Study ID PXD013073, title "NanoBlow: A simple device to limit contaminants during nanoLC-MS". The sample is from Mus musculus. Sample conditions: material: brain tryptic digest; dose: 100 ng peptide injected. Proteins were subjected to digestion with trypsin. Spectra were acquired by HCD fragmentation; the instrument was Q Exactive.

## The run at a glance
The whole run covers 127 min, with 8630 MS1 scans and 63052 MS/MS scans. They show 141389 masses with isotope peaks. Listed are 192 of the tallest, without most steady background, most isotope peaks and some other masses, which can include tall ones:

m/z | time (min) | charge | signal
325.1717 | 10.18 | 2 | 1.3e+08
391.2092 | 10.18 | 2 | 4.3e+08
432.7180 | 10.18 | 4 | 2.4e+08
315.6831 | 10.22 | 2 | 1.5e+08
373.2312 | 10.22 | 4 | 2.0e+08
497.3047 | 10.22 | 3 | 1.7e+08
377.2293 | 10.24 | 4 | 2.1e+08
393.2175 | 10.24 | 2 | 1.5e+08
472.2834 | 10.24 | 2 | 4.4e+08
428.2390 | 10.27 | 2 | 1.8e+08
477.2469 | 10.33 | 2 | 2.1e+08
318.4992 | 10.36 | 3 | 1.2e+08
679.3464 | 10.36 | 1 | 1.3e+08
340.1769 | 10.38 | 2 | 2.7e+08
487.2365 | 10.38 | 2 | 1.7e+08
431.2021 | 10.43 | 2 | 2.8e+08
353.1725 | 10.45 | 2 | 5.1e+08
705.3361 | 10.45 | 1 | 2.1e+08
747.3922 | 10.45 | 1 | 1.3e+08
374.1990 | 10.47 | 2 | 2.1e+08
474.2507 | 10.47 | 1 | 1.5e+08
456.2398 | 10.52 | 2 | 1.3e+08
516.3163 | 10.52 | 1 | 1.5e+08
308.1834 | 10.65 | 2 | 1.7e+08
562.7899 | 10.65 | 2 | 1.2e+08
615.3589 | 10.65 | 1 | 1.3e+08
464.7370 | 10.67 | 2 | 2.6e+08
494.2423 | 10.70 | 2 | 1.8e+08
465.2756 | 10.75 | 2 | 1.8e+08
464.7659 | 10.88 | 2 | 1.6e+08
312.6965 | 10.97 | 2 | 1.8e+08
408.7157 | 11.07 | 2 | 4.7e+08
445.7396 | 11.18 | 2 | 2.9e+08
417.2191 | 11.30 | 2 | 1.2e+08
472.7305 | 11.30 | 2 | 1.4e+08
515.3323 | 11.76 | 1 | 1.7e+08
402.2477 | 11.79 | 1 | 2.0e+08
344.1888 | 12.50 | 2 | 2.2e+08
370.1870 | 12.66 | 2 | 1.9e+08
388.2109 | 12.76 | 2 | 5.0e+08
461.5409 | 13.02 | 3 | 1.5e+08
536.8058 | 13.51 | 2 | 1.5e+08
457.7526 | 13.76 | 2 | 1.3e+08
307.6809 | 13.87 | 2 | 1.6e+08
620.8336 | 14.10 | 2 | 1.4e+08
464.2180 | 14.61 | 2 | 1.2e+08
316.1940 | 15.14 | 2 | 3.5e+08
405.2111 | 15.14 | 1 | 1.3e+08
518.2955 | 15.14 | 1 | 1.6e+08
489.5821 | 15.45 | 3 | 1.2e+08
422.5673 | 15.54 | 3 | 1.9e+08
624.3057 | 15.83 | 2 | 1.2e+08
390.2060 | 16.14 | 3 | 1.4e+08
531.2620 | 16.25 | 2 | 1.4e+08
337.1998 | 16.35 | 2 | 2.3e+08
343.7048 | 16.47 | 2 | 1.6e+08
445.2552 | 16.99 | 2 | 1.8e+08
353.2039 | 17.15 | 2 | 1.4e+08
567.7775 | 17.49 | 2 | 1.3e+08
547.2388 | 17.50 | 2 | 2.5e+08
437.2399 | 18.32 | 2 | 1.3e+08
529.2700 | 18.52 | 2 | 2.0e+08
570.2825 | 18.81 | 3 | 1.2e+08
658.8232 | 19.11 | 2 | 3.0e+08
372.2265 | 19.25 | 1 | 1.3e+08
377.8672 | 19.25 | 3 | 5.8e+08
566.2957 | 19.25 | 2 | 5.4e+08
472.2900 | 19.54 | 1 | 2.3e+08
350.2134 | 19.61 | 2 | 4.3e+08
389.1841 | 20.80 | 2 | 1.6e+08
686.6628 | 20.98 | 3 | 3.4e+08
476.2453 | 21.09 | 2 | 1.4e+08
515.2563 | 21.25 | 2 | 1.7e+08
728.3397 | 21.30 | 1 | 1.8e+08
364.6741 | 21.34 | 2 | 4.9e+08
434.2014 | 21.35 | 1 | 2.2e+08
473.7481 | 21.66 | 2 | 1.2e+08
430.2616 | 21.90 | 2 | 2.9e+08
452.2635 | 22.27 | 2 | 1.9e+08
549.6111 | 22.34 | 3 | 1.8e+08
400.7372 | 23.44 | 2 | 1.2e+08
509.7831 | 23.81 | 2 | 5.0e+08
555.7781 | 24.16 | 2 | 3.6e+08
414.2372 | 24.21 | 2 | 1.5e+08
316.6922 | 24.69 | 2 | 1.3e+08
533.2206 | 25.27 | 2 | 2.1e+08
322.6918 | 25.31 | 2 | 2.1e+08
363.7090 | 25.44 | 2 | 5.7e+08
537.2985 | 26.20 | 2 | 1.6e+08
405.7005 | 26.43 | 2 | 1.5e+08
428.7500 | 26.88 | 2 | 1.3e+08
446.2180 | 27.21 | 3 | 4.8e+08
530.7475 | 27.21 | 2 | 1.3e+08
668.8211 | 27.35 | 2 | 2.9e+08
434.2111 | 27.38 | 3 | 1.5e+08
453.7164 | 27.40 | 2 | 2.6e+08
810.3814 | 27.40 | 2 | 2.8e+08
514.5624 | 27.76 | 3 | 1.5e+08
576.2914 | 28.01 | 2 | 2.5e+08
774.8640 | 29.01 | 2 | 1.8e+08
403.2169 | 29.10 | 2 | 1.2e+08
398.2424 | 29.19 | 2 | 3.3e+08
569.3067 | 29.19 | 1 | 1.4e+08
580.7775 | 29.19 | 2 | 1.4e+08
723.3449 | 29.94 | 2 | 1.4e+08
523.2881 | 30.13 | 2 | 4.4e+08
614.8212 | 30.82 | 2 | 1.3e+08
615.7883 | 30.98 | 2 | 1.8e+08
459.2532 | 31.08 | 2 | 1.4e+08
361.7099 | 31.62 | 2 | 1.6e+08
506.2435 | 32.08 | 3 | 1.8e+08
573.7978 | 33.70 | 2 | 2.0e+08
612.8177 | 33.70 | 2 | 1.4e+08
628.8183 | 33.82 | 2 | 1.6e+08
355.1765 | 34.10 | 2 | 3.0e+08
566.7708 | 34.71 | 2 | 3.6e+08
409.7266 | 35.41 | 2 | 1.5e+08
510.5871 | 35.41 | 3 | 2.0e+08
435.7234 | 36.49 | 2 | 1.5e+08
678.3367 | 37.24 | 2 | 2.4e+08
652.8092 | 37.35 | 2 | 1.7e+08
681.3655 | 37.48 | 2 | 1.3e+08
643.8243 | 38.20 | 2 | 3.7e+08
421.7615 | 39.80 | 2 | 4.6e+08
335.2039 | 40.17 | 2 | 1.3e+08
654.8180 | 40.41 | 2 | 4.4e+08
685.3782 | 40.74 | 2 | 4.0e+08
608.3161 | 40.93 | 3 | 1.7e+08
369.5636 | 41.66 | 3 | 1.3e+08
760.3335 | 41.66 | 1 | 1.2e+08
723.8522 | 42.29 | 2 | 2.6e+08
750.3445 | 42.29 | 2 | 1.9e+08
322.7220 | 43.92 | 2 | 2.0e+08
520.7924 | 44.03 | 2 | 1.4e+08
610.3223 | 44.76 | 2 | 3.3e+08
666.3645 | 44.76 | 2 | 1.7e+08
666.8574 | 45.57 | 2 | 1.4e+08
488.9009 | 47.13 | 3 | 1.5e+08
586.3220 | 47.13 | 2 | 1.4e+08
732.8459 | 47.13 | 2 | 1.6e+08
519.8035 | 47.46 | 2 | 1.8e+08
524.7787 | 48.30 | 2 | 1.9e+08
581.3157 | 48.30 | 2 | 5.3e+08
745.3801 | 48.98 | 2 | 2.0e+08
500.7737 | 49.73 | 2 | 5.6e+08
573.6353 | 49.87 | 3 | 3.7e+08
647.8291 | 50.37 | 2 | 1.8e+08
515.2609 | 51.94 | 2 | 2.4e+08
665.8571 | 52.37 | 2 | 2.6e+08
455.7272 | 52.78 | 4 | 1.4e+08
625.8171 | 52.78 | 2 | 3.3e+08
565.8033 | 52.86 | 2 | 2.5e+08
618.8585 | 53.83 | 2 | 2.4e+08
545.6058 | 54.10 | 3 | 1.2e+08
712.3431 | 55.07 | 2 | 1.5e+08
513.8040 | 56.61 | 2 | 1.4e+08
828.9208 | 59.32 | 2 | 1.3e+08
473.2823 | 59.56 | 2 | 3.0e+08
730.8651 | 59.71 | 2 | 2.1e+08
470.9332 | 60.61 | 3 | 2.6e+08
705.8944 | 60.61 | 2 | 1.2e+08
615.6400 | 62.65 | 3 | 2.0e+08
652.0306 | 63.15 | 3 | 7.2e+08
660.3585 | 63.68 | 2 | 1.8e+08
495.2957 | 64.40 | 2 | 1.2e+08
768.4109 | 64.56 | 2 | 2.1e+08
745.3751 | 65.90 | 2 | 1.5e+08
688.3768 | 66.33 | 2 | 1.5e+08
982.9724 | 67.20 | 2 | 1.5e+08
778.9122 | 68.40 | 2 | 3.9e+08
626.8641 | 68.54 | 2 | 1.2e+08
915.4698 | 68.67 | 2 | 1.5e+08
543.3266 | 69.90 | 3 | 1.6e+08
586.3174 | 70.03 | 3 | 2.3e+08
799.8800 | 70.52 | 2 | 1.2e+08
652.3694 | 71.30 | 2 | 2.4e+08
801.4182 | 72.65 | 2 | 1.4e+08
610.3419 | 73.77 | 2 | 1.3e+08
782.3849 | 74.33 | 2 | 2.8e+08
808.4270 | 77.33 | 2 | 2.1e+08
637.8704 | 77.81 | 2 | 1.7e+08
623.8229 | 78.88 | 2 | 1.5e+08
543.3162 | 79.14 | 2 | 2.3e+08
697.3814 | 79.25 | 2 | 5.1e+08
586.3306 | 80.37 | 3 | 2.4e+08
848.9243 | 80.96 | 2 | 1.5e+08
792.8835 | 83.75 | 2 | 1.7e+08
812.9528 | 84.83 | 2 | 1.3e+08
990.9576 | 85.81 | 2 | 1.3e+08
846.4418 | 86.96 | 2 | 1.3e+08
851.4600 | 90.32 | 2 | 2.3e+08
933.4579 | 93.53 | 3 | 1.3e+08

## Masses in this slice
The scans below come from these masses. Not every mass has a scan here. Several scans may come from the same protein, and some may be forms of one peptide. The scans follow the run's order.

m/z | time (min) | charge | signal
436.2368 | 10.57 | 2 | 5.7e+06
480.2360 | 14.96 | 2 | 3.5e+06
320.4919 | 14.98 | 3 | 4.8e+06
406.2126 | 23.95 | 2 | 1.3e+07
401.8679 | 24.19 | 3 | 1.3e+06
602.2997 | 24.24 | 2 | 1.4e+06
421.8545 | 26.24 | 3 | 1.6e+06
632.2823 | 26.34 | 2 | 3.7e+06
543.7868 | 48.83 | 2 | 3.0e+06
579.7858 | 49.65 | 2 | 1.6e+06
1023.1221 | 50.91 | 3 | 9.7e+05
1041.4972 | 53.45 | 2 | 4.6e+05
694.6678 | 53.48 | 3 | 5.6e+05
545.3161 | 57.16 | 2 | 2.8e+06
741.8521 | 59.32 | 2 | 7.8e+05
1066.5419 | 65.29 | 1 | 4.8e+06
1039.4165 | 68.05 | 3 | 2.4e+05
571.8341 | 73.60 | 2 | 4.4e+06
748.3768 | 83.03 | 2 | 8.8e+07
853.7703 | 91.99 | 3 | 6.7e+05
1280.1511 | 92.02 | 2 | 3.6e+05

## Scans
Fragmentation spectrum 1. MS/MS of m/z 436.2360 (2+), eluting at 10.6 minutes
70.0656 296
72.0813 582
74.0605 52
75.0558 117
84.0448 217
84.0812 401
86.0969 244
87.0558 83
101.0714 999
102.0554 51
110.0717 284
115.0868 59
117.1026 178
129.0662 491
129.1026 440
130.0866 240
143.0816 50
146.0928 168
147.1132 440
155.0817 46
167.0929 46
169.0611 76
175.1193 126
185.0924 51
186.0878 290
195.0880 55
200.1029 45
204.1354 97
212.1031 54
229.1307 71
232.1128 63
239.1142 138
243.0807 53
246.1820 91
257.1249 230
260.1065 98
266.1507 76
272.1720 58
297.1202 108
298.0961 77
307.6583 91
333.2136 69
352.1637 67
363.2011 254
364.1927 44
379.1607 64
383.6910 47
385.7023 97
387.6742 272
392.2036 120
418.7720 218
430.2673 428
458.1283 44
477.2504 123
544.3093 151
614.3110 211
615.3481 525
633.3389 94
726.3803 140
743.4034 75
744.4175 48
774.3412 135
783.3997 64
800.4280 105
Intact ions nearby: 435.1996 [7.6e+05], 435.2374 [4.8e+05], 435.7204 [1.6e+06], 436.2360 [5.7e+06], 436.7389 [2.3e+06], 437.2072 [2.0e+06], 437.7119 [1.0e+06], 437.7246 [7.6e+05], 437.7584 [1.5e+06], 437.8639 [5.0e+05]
Matched peaks: 70.0656 (immonium P); 72.0813 (immonium V); 84.0448 (immonium Q-NH3); 84.0812 (immonium K-NH3); 87.0558 (immonium N); 101.0714 (a2); 129.0662 (b2); 129.1026 (y1-H2O); 130.0866 (y1-NH3); 147.1132 (y1); 185.0924 (PS internal); 186.0878 (GQ internal); 200.1029 (QA internal); 212.1031 (NP internal); 229.1307 (a3); 239.1142 (b3-H2O); 246.1820 (y2); 257.1249 (b3); 333.2136 (y3); 363.2011 (y7-H2O++); 392.2036 (y8-NH3++); 430.2673 (y4); 544.3093 (y5); 615.3481 (y6); 726.3803 (y7-NH3); 743.4034 (y7); 783.3997 (y8-NH3); 800.4280 (y8)
Top candidate: AGQANPSVK - confident
Protein: Inactive dipeptidyl peptidase 10 (Dpp10, Q6NXK7)

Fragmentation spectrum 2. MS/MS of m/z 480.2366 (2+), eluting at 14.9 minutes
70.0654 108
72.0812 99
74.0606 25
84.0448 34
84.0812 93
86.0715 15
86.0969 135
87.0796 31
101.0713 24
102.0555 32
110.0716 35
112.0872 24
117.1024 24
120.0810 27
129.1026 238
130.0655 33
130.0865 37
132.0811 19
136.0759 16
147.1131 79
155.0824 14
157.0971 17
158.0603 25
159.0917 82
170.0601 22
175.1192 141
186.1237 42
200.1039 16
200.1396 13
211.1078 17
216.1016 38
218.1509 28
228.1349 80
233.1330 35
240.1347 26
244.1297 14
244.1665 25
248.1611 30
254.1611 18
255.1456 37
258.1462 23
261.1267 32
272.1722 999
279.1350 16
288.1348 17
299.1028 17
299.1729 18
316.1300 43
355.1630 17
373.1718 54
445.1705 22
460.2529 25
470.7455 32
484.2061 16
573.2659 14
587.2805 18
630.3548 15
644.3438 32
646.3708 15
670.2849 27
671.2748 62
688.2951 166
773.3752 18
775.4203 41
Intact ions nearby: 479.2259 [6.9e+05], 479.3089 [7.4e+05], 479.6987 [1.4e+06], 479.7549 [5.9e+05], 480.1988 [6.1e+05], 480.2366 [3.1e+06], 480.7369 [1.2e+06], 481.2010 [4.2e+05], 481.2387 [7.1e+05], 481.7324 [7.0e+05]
Matched peaks: 70.0654 (immonium P); 84.0448 (immonium E-H2O); 84.0812 (immonium K-NH3); 102.0555 (immonium E); 112.0872 (immonium R-NH3); 159.0917 (immonium W); 175.1192 (y1); 244.1297 (KD internal); 254.1611 (y2-H2O); 255.1456 (y2-NH3); 258.1462 (y4++); 272.1722 (y2); 288.1348 (a2); 316.1300 (b2); 355.1630 (EKD-H2O internal); 373.1718 (EKD internal); 445.1705 (b3); 573.2659 (b4); 644.3438 (y5); 670.2849 (b5-H2O); 671.2748 (b5-NH3); 688.2951 (b5); 773.3752 (y6)
Top candidate: WEEKDPR - confident
Protein: NADH dehydrogenase [ubiquinone] 1 alpha subcomplex subunit 8 (Ndufa8, Q9DCJ5)

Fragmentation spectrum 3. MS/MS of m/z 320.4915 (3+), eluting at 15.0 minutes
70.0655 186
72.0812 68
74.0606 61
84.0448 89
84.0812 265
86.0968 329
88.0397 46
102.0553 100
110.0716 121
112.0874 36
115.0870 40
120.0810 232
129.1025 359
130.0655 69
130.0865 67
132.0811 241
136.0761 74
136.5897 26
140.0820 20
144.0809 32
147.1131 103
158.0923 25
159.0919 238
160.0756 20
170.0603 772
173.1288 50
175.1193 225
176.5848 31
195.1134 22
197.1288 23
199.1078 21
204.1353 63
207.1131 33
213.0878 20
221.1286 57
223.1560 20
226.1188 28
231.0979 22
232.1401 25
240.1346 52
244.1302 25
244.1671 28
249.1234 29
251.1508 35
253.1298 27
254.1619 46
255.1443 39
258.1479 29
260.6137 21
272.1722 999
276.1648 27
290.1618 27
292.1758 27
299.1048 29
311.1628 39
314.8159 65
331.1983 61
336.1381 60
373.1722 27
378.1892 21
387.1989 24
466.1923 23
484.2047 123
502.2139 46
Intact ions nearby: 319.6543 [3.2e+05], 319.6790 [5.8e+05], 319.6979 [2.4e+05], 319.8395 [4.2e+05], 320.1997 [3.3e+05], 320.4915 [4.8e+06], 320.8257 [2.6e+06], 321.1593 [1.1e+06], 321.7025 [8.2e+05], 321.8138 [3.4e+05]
Same neutral mass as scan 2, in a different charge state and at about the same time. Shared peaks include that scan's y1, y2 and y4++.
Matched peaks: 70.0655 (immonium P); 84.0448 (immonium E-H2O); 84.0812 (immonium K-NH3); 88.0397 (immonium D); 102.0553 (immonium E); 112.0874 (immonium R-NH3); 136.5897 (y2++); 158.0923 (y1-NH3); 159.0919 (immonium W); 175.1193 (y1); 254.1619 (y2-H2O); 255.1443 (y2-NH3); 258.1479 (y4++); 272.1722 (y2); 314.8159 (precursor-NH3+++); 336.1381 (b5-NH3++); 373.1722 (EKD internal); 378.1892 (y6-H2O++); 387.1989 (y3); 502.2139 (EEKD internal)
Top candidate: WEEKDPR - confident
Protein: NADH dehydrogenase [ubiquinone] 1 alpha subcomplex subunit 8 (Ndufa8, Q9DCJ5)

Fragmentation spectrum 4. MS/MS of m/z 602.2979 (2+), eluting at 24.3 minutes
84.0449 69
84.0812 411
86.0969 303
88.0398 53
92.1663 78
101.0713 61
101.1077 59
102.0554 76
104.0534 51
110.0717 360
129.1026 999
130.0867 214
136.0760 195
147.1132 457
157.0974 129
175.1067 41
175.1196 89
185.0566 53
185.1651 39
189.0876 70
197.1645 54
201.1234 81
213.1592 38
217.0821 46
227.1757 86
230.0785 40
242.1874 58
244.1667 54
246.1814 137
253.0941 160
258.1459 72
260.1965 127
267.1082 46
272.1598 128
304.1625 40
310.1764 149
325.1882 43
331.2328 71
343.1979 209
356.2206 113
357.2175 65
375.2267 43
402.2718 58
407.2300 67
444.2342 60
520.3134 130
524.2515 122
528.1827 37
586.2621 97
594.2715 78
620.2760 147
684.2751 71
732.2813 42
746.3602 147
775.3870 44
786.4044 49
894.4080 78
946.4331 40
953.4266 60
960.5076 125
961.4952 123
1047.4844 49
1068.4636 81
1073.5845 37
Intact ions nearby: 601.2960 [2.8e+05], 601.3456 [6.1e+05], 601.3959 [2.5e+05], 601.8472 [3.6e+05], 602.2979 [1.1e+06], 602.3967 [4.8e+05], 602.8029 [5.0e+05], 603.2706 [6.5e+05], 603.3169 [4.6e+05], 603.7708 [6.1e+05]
Matched peaks: 84.0449 (immonium E-H2O); 84.0812 (immonium K-NH3); 86.0969 (immonium L/I); 101.1077 (immonium K); 102.0554 (immonium E); 110.0717 (immonium H); 129.1026 (a2); 130.0867 (y1-NH3); 136.0760 (immonium Y); 147.1132 (y1); 157.0974 (b2); 201.1234 (VT internal); 258.1459 (b3); 267.1082 (HE internal); 310.1764 (y2); 520.3134 (y4); 524.2515 (y8++); 684.2751 (b6); 786.4044 (y6); 894.4080 (b8); 946.4331 (y7); 1047.4844 (y8)
Top candidate: GVTC[Carbamidomethyl]HEPLYK - confident
Protein: Contactin-associated protein 1 (Cntnap1, O54991)

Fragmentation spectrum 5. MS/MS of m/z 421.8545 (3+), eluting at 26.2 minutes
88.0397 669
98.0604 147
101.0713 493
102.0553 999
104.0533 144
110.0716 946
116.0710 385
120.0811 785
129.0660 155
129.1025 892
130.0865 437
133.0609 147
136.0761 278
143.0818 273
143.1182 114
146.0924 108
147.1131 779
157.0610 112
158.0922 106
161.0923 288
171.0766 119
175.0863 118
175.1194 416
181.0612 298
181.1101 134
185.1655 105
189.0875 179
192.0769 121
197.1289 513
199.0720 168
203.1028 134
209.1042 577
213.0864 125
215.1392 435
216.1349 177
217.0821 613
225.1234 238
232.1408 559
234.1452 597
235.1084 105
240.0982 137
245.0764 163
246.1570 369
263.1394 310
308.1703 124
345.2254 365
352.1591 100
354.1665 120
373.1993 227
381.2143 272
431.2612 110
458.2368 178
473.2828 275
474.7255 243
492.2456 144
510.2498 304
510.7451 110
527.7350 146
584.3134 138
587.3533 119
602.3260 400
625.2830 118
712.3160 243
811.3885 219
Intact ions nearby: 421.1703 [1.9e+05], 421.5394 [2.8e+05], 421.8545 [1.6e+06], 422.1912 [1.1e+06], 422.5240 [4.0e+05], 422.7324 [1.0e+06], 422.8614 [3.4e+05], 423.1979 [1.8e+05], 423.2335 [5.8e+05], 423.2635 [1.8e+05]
Matched peaks: 88.0397 (a1); 102.0553 (immonium E); 110.0716 (immonium H); 120.0811 (immonium F); 129.1025 (y1-H2O); 130.0865 (y1-NH3); 147.1131 (y1); 216.1349 (y2-H2O); 217.0821 (a2); 234.1452 (y2); 245.0764 (b2); 308.1703 (AHV internal); 381.2143 (y3); 474.7255 (y8++); 492.2456 (y4-H2O); 625.2830 (y5); 712.3160 (y6); 811.3885 (y7)
Top candidate: DEAHVSDEFSK - confident
Protein: Reticulon-4 (Rtn4, Q99P72)

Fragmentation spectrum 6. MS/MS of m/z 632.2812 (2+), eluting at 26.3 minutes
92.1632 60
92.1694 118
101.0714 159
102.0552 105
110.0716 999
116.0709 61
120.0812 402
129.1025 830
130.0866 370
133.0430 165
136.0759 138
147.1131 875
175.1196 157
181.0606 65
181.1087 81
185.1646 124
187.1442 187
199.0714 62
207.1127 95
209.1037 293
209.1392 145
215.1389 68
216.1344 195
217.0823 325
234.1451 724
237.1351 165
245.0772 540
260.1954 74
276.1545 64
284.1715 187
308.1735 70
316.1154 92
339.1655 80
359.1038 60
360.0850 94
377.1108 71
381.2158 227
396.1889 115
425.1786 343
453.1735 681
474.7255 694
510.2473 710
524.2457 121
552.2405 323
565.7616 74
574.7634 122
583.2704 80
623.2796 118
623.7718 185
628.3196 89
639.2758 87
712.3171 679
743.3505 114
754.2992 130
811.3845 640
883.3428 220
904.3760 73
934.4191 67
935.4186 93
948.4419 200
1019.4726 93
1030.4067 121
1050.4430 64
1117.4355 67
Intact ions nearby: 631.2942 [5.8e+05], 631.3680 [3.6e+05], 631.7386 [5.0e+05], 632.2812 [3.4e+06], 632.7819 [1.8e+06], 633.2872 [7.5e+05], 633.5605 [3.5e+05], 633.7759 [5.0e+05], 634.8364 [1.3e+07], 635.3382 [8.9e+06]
Same neutral mass as scan 5, at another charge and at about the same time. Shared peaks include scan 5's b2, y1, y2, y3, y6, y7 and y8++.
Matched peaks: 102.0552 (immonium E); 110.0716 (immonium H); 120.0812 (immonium F); 129.1025 (y1-H2O); 130.0866 (y1-NH3); 147.1131 (y1); 181.1087 (AH-CO internal); 209.1037 (AH internal); 209.1392 (HV-CO internal); 216.1344 (y2-H2O); 217.0823 (a2); 234.1451 (y2); 237.1351 (HV internal); 245.0772 (b2); 308.1735 (AHV internal); 316.1154 (b3); 381.2158 (y3); 425.1786 (a4); 453.1735 (b4); 474.7255 (y8++); 524.2457 (a5); 552.2405 (b5); 565.7616 (y10-H2O++); 574.7634 (y10++); 623.2796 (precursor-H2O++); 623.7718 (precursor-NH3++); 639.2758 (b6); 712.3171 (y6); 754.2992 (b7); 811.3845 (y7); 883.3428 (b8); 948.4419 (y8); 1019.4726 (y9); 1030.4067 (b9); 1117.4355 (b10)
Top candidate: DEAHVSDEFSK - confident
Protein: Reticulon-4 (Rtn4, Q99P72)

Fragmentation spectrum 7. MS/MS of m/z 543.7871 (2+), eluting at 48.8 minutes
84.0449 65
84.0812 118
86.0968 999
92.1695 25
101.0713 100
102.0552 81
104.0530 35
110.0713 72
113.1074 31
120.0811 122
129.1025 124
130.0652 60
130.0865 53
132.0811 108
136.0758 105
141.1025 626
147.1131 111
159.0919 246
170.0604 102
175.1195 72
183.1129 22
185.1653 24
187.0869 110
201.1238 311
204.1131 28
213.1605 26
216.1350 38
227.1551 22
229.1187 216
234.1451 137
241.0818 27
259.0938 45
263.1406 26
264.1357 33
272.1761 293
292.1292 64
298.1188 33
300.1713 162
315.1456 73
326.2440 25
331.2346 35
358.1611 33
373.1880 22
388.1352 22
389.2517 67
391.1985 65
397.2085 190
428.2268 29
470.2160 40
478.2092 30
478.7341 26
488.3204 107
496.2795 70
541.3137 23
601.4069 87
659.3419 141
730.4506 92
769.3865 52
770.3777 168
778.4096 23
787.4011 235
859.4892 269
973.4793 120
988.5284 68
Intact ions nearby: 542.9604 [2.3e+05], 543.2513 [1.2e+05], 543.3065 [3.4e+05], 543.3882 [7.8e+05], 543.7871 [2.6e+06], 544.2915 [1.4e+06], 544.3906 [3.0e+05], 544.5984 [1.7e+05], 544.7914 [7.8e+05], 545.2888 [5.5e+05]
Matched peaks: 84.0449 (immonium Q-NH3); 84.0812 (immonium K-NH3); 86.0968 (immonium L/I); 101.0713 (immonium Q); 129.1025 (y1-H2O); 130.0865 (y1-NH3); 136.0758 (immonium Y); 147.1131 (y1); 159.0919 (immonium W); 216.1350 (y2-H2O); 234.1451 (y2); 263.1406 (YV internal); 264.1357 (QY-CO internal); 272.1761 (a2); 292.1292 (QY internal); 300.1713 (b2); 315.1456 (WQ internal); 391.1985 (QYV internal); 397.2085 (y3); 428.2268 (b3); 478.2092 (WQY internal); 478.7341 (y7-NH3++); 496.2795 (y4); 659.3419 (y5); 769.3865 (y6-H2O); 770.3777 (y6-NH3); 787.4011 (y6); 973.4793 (y7)
Top candidate: IWQYVYSK - confident
Protein: Alpha-centractin (Actr1a, P61164) (or a close relative)

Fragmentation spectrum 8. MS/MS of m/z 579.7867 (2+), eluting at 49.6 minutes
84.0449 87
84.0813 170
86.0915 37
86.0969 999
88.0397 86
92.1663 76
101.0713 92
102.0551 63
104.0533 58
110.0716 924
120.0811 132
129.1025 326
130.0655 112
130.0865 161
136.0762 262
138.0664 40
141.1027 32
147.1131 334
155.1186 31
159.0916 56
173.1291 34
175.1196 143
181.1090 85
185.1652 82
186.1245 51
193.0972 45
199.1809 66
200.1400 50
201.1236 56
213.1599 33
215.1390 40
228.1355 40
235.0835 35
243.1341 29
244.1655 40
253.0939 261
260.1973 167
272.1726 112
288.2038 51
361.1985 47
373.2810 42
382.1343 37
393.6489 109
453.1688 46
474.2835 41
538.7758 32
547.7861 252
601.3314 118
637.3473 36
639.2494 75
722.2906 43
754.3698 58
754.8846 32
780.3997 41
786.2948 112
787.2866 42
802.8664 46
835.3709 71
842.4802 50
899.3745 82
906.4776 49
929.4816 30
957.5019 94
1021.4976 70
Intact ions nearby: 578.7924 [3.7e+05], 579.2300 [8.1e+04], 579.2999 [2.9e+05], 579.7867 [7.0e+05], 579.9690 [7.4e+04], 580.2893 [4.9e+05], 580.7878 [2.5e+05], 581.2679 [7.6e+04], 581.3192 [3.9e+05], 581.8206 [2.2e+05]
Matched peaks: 84.0449 (immonium E-H2O); 84.0813 (immonium K-NH3); 86.0969 (immonium L/I); 88.0397 (immonium D); 102.0551 (immonium E); 104.0533 (immonium M); 110.0716 (immonium H); 129.1025 (y1-H2O); 130.0865 (y1-NH3); 147.1131 (y1); 159.0916 (immonium W); 235.0835 (b2-H2O); 253.0939 (b2); 260.1973 (y2); 373.2810 (y3); 382.1343 (b3); 393.6489 (b6++); 453.1688 (b4); 547.7861 (precursor-CH4SO++); 639.2494 (b5); 722.2906 (b6-CH4SO); 786.2948 (b6); 835.3709 (b7-CH4SO); 842.4802 (y7-CH4SO); 899.3745 (b7); 906.4776 (y7); 957.5019 (y8-CH4SO); 1021.4976 (y8)
Top candidate: HDEAWM[Oxidation]ILK - confident
Protein: Synaptic vesicle glycoprotein 2B (Sv2b, Q8BG39) (or a close relative)

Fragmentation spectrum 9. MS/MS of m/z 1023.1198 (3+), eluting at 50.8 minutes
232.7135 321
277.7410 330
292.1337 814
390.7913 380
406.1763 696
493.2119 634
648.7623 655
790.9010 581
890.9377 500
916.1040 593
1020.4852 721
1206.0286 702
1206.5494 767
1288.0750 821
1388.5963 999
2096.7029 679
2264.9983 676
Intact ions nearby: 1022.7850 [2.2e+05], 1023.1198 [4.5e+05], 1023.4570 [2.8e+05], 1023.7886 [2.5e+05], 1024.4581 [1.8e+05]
Matched peaks: 292.1337 (y2); 406.1763 (y4); 493.2119 (y5); 790.9010 (b17++); 890.9377 (b19++); 1206.5494 (b24++); 1288.0750 (b25++); 1388.5963 (b28++); 2264.9983 (b23-H2O)
Top candidate: KSPATPQ[Deamidated]AKPDGAAGMAAEEEEDEYSGGLC[Carbamidomethyl] - tentative
Protein: Gamma-soluble NSF attachment protein (Napg, Q9CWZ7), if the peptide is right

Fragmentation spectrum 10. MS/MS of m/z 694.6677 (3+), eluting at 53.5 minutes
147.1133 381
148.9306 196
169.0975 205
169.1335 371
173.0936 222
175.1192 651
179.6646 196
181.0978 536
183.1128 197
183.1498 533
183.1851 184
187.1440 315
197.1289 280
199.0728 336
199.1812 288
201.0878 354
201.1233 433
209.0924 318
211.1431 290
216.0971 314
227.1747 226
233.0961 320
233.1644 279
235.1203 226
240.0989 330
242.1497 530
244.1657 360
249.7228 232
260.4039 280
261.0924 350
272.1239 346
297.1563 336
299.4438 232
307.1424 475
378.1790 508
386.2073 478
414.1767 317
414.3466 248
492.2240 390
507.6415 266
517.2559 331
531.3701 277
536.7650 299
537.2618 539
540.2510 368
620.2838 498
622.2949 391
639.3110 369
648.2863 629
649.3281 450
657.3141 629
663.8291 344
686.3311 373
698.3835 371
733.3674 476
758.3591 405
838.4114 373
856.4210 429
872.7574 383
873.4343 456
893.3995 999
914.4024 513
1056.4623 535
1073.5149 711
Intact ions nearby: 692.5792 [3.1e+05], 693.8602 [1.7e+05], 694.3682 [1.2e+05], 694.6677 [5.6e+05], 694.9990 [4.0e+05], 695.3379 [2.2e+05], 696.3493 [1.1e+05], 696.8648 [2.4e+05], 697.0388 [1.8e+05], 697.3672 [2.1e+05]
Matched peaks: 147.1133 (y1); 169.0975 (b2-H2O); 272.1239 (AAE internal); 297.1563 (b3-H2O); 307.1424 (y2); 378.1790 (y3); 386.2073 (b4); 492.2240 (y4); 620.2838 (y5); 639.3110 (b7-H2O); 648.2863 (y10-NH3++); 733.3674 (y6); 893.3995 (y7); 1056.4623 (y8)
Top candidate: VSQAAAELQQYC[Carbamidomethyl]IQNAC[Carbamidomethyl]K - confident
Protein: Guanine nucleotide-binding protein G(I)/G(S)/G(O) subunit gamma-10 (Gng10, Q9CXP8)

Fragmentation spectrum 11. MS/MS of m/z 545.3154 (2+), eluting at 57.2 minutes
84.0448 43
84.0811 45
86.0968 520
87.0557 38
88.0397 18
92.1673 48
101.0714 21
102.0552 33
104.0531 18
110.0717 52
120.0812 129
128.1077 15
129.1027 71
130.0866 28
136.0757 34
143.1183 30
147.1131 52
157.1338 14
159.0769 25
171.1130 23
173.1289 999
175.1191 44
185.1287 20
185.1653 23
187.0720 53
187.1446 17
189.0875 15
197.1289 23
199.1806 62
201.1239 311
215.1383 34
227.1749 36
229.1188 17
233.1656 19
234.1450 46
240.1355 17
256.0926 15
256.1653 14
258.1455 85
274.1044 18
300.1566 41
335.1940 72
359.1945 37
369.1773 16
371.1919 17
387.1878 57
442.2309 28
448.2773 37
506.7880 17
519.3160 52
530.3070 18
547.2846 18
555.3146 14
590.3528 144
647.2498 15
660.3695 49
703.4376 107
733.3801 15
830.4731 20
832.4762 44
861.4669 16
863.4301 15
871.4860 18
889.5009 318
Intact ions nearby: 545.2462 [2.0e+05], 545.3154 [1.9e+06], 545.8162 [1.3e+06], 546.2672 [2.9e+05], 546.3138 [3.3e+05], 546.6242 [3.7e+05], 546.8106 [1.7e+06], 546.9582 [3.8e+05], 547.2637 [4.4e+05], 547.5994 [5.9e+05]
Matched peaks: 84.0448 (immonium E-H2O); 84.0811 (immonium K-NH3); 86.0968 (immonium L/I); 102.0552 (immonium E); 129.1027 (y1-H2O); 130.0866 (y1-NH3); 143.1183 (LG-CO internal); 147.1131 (y1); 157.1338 (IA-CO internal); 159.0769 (GE-CO internal); 171.1130 (LG internal); 173.1289 (a2); 185.1287 (IA internal); 187.0720 (GE internal); 187.1446 (LT-CO internal); 189.0875 (TS internal); 197.1289 (LT-H2O internal); 201.1239 (b2); 215.1383 (LT internal); 234.1450 (y2); 240.1355 (b3-H2O); 256.1653 (IAA internal); 258.1455 (b3); 300.1566 (LGE internal); 335.1940 (y3); 359.1945 (a4); 369.1773 (b4-H2O); 371.1919 (GEIA internal); 387.1878 (b4); 448.2773 (y4); 519.3160 (y5); 590.3528 (y6); 703.4376 (y7); 832.4762 (y8); 871.4860 (y9-H2O); 889.5009 (y9)
Top candidate: SLGEIAALTSK - confident
Protein: Vinculin (Vcl, Q64727)

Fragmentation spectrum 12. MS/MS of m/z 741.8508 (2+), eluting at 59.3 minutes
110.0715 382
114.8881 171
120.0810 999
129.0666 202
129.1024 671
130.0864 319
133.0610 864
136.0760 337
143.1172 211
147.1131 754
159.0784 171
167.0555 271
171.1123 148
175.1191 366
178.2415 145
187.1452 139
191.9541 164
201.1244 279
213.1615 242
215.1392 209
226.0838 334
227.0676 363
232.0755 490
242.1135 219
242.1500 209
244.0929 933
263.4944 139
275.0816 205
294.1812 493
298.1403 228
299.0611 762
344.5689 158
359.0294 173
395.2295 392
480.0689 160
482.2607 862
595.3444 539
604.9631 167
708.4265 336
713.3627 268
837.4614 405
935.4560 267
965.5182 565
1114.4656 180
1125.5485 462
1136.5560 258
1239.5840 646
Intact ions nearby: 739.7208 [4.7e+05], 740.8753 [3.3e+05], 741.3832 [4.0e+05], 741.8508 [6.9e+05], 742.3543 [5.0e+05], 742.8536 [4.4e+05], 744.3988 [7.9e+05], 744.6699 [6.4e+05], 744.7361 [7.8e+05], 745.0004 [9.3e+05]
Matched peaks: 120.0810 (immonium F); 129.1024 (y1-H2O); 130.0864 (y1-NH3); 147.1131 (y1); 201.1244 (LS internal); 226.0838 (b2-H2O); 227.0676 (b2-NH3); 244.0929 (b2); 275.0816 (NC[Carbamidomethyl] internal); 294.1812 (y2); 395.2295 (y3); 482.2607 (y4); 595.3444 (y5); 708.4265 (y6); 837.4614 (y7); 965.5182 (y8); 1125.5485 (y9); 1239.5840 (y10)
Top candidate: DQNC[Carbamidomethyl]QEILSTFK - confident
Protein: ADP-ribosyl cyclase/cyclic ADP-ribose hydrolase 1 (Cd38, P56528)

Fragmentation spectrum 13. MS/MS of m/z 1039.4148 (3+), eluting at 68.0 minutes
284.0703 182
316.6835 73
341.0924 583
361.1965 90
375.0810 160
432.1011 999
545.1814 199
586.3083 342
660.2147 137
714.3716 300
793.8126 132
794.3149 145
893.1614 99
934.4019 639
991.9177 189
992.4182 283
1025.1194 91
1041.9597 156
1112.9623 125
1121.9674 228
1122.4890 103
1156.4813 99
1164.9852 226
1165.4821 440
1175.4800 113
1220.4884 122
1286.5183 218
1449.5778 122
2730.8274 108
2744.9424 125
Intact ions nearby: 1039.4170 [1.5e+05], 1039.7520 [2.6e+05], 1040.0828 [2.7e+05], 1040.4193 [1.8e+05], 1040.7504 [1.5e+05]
Matched peaks: 361.1965 (y2); 375.0810 (b3); 432.1011 (b4); 545.1814 (b5); 586.3083 (y4); 660.2147 (b6); 714.3716 (y5); 793.8126 (y12++); 794.3149 (y12++ iso1); 934.4019 (y15++); 991.9177 (y16++); 992.4182 (y16++ iso1); 1112.9623 (y18-NH3++); 1156.4813 (y19-NH3++); 1164.9852 (y19++); 1165.4821 (y19++ iso1); 1175.4800 (y9); 1220.4884 (y20-NH3++); 1286.5183 (y21++); 1449.5778 (y11)
Top candidate: C[Pyro-carbamidomethyl]AC[Carbamidomethyl]GLDQSC[Carbamidomethyl]VDPALHC[Carbamidomethyl]NC[Carbamidomethyl]DADQPQWR - leaning
Protein: Contactin-associated protein 1 (Cntnap1, O54991), if the peptide is right

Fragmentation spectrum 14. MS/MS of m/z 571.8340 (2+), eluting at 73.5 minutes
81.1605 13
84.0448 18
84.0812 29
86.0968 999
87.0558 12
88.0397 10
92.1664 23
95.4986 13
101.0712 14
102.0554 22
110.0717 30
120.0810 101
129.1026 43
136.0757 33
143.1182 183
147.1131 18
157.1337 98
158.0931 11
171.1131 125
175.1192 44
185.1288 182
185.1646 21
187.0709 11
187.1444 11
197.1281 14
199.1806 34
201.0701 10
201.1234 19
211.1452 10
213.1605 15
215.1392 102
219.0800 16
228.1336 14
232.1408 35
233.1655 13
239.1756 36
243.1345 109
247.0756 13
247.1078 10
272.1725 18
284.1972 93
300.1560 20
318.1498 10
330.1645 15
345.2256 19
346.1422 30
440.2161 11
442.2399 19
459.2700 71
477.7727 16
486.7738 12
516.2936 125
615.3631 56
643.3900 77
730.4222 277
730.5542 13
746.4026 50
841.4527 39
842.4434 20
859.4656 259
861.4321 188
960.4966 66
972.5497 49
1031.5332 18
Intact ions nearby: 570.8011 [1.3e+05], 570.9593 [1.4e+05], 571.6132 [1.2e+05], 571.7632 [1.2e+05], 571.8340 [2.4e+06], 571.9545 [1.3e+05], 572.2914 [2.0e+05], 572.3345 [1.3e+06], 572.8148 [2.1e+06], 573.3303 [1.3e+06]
Matched peaks: 84.0448 (immonium E-H2O); 86.0968 (immonium L/I); 87.0558 (immonium N); 102.0554 (immonium E); 143.1182 (a2); 157.1337 (AL-CO internal); 158.0931 (y1-NH3); 171.1131 (b2); 175.1192 (y1); 185.1288 (AL internal); 215.1392 (IE-CO internal); 228.1336 (LN internal); 232.1408 (y2); 243.1345 (IE internal); 284.1972 (b3); 330.1645 (IES internal); 345.2256 (y3); 442.2399 (y4-NH3); 459.2700 (y4); 477.7727 (y9-H2O++); 486.7738 (y9++); 643.3900 (y6); 730.4222 (y7); 841.4527 (y8-H2O); 842.4434 (y8-NH3); 859.4656 (y8); 972.5497 (y9)
Top candidate: GLIESALNLGR - confident
Protein: Protein RUFY3 (Rufy3, Q9D394)

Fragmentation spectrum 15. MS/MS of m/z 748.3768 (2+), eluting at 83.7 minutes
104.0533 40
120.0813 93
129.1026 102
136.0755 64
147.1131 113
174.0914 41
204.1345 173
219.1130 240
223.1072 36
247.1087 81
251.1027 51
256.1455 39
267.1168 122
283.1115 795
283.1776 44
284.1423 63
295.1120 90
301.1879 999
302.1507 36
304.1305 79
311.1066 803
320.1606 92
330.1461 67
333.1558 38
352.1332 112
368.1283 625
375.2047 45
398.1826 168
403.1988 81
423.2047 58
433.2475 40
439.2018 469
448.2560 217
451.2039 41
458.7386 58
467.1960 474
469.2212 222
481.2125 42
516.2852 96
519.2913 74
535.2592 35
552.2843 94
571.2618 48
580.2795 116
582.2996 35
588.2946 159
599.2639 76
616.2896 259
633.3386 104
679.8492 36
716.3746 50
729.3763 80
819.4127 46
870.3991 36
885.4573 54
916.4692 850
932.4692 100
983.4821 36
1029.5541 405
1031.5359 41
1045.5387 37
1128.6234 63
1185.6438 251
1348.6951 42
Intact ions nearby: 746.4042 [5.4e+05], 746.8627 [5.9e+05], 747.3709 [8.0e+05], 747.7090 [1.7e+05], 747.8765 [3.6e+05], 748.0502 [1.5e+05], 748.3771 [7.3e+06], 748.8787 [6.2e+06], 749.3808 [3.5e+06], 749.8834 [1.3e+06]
Matched peaks: 104.0533 (immonium M); 120.0813 (immonium F); 129.1026 (y1-H2O); 136.0755 (immonium Y); 147.1131 (y1); 204.1345 (y2); 219.1130 (AF internal); 247.1087 (b2-CH4SO); 256.1455 (PW-CO internal); 283.1115 (a2); 283.1776 (y3-H2O); 284.1423 (PW internal); 301.1879 (y3); 302.1507 (FPG internal); 304.1305 (b3-CH4SO); 311.1066 (b2); 320.1606 (YGV internal); 333.1558 (NAF internal); 368.1283 (b3); 398.1826 (PWN internal); 403.1988 (b4-CH4SO); 433.2475 (YGVL internal); 439.2018 (a4); 448.2560 (y4); 458.7386 (y8++); 467.1960 (b4); 469.2212 (PWNA internal); 516.2852 (b5-CH4SO); 519.2913 (y5); 552.2843 (a5); 580.2795 (b5); 616.2896 (PWNAF internal); 633.3386 (y6); 716.3746 (precursor-CH4SO++); 819.4127 (y7); 916.4692 (y8); 1029.5541 (y9); 1128.6234 (y10); 1185.6438 (y11)
Top candidate: M[Oxidation]YGVLPWNAFPGK - confident
Protein: Myelin proteolipid protein (Plp1, P60202)

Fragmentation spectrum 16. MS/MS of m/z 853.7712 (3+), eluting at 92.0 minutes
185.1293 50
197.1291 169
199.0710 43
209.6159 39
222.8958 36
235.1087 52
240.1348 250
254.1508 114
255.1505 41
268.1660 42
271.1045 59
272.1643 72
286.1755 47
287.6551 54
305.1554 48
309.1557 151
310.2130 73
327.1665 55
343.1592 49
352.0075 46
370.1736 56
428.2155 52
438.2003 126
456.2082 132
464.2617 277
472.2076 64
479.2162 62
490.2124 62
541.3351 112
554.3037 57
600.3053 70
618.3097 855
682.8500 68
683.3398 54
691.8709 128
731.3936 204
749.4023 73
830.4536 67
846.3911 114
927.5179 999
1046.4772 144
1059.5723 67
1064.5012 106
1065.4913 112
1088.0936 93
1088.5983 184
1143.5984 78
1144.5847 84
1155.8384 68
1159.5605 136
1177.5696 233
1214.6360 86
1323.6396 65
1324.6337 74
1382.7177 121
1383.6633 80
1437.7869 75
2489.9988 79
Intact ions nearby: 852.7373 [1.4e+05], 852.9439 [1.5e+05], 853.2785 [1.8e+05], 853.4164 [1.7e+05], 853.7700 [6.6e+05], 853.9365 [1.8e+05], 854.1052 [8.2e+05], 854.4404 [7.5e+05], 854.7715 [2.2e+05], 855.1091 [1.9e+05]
Matched peaks: 185.1293 (AL internal); 197.1291 (PV internal); 240.1348 (PAA internal); 271.1045 (b4-H2O); 310.2130 (PVI internal); 327.1665 (PAAS internal); 343.1592 (PSSA internal); 370.1736 (b5-H2O); 456.2082 (PAASE internal); 464.2617 (y9++); 472.2076 (PSSAE internal); 600.3053 (y6-H2O); 618.3097 (y6); 682.8500 (y14-H2O++); 683.3398 (y14-NH3++); 691.8709 (y14++); 731.3936 (y7); 830.4536 (y8); 846.3911 (b9); 927.5179 (y9); 1046.4772 (b11-H2O); 1064.5012 (b11); 1143.5984 (y11); 1159.5605 (b12-H2O); 1177.5696 (b12); 1214.6360 (y12); 1382.7177 (y14)
Top candidate: GSGSVDETLFALPAASEPVIPSSAEK - fairly confident
Protein: Reticulon-4 (Rtn4, Q99P72)

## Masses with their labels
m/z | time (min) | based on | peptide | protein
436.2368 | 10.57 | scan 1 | AGQANPSVK | Dpp10
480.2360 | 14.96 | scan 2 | WEEKDPR | Ndufa8
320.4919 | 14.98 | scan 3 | WEEKDPR | Ndufa8
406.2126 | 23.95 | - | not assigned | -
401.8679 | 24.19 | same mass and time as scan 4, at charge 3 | GVTC[Carbamidomethyl]HEPLYK | Cntnap1
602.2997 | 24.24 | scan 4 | GVTC[Carbamidomethyl]HEPLYK | Cntnap1
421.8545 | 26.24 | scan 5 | DEAHVSDEFSK | Rtn4
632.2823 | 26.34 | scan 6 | DEAHVSDEFSK | Rtn4
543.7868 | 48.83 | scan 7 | IWQYVYSK | Actr1a (or a close relative)
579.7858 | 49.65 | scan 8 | HDEAWM[Oxidation]ILK | Sv2b (or a close relative)
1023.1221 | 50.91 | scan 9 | KSPATPQ[Deamidated]AKPDGAAGMAAEEEEDEYSGGLC[Carbamidomethyl] (only a guess) | Napg, if the peptide is right
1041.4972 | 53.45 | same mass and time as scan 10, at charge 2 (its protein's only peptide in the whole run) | VSQAAAELQQYC[Carbamidomethyl]IQNAC[Carbamidomethyl]K | Gng10 (rests on one peptide)
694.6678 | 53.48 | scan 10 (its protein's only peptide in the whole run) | VSQAAAELQQYC[Carbamidomethyl]IQNAC[Carbamidomethyl]K | Gng10 (rests on one peptide)
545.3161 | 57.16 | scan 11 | SLGEIAALTSK | Vcl
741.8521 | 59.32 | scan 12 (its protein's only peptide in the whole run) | DQNC[Carbamidomethyl]QEILSTFK | Cd38 (rests on one peptide)
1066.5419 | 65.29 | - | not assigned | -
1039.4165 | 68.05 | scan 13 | C[Pyro-carbamidomethyl]AC[Carbamidomethyl]GLDQSC[Carbamidomethyl]VDPALHC[Carbamidomethyl]NC[Carbamidomethyl]DADQPQWR (uncertain) | Cntnap1, if the peptide is right
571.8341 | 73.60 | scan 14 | GLIESALNLGR | Rufy3
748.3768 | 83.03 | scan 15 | M[Oxidation]YGVLPWNAFPGK | Plp1
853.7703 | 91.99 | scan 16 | GSGSVDETLFALPAASEPVIPSSAEK | Rtn4
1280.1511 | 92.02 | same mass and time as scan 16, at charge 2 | GSGSVDETLFALPAASEPVIPSSAEK | Rtn4

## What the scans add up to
- Scans 5, 6 and 16: 2 peptides of Reticulon-4 (Rtn4, Q99P72). These scans cover residues 164-189 and 900-910 of its 1162 residues.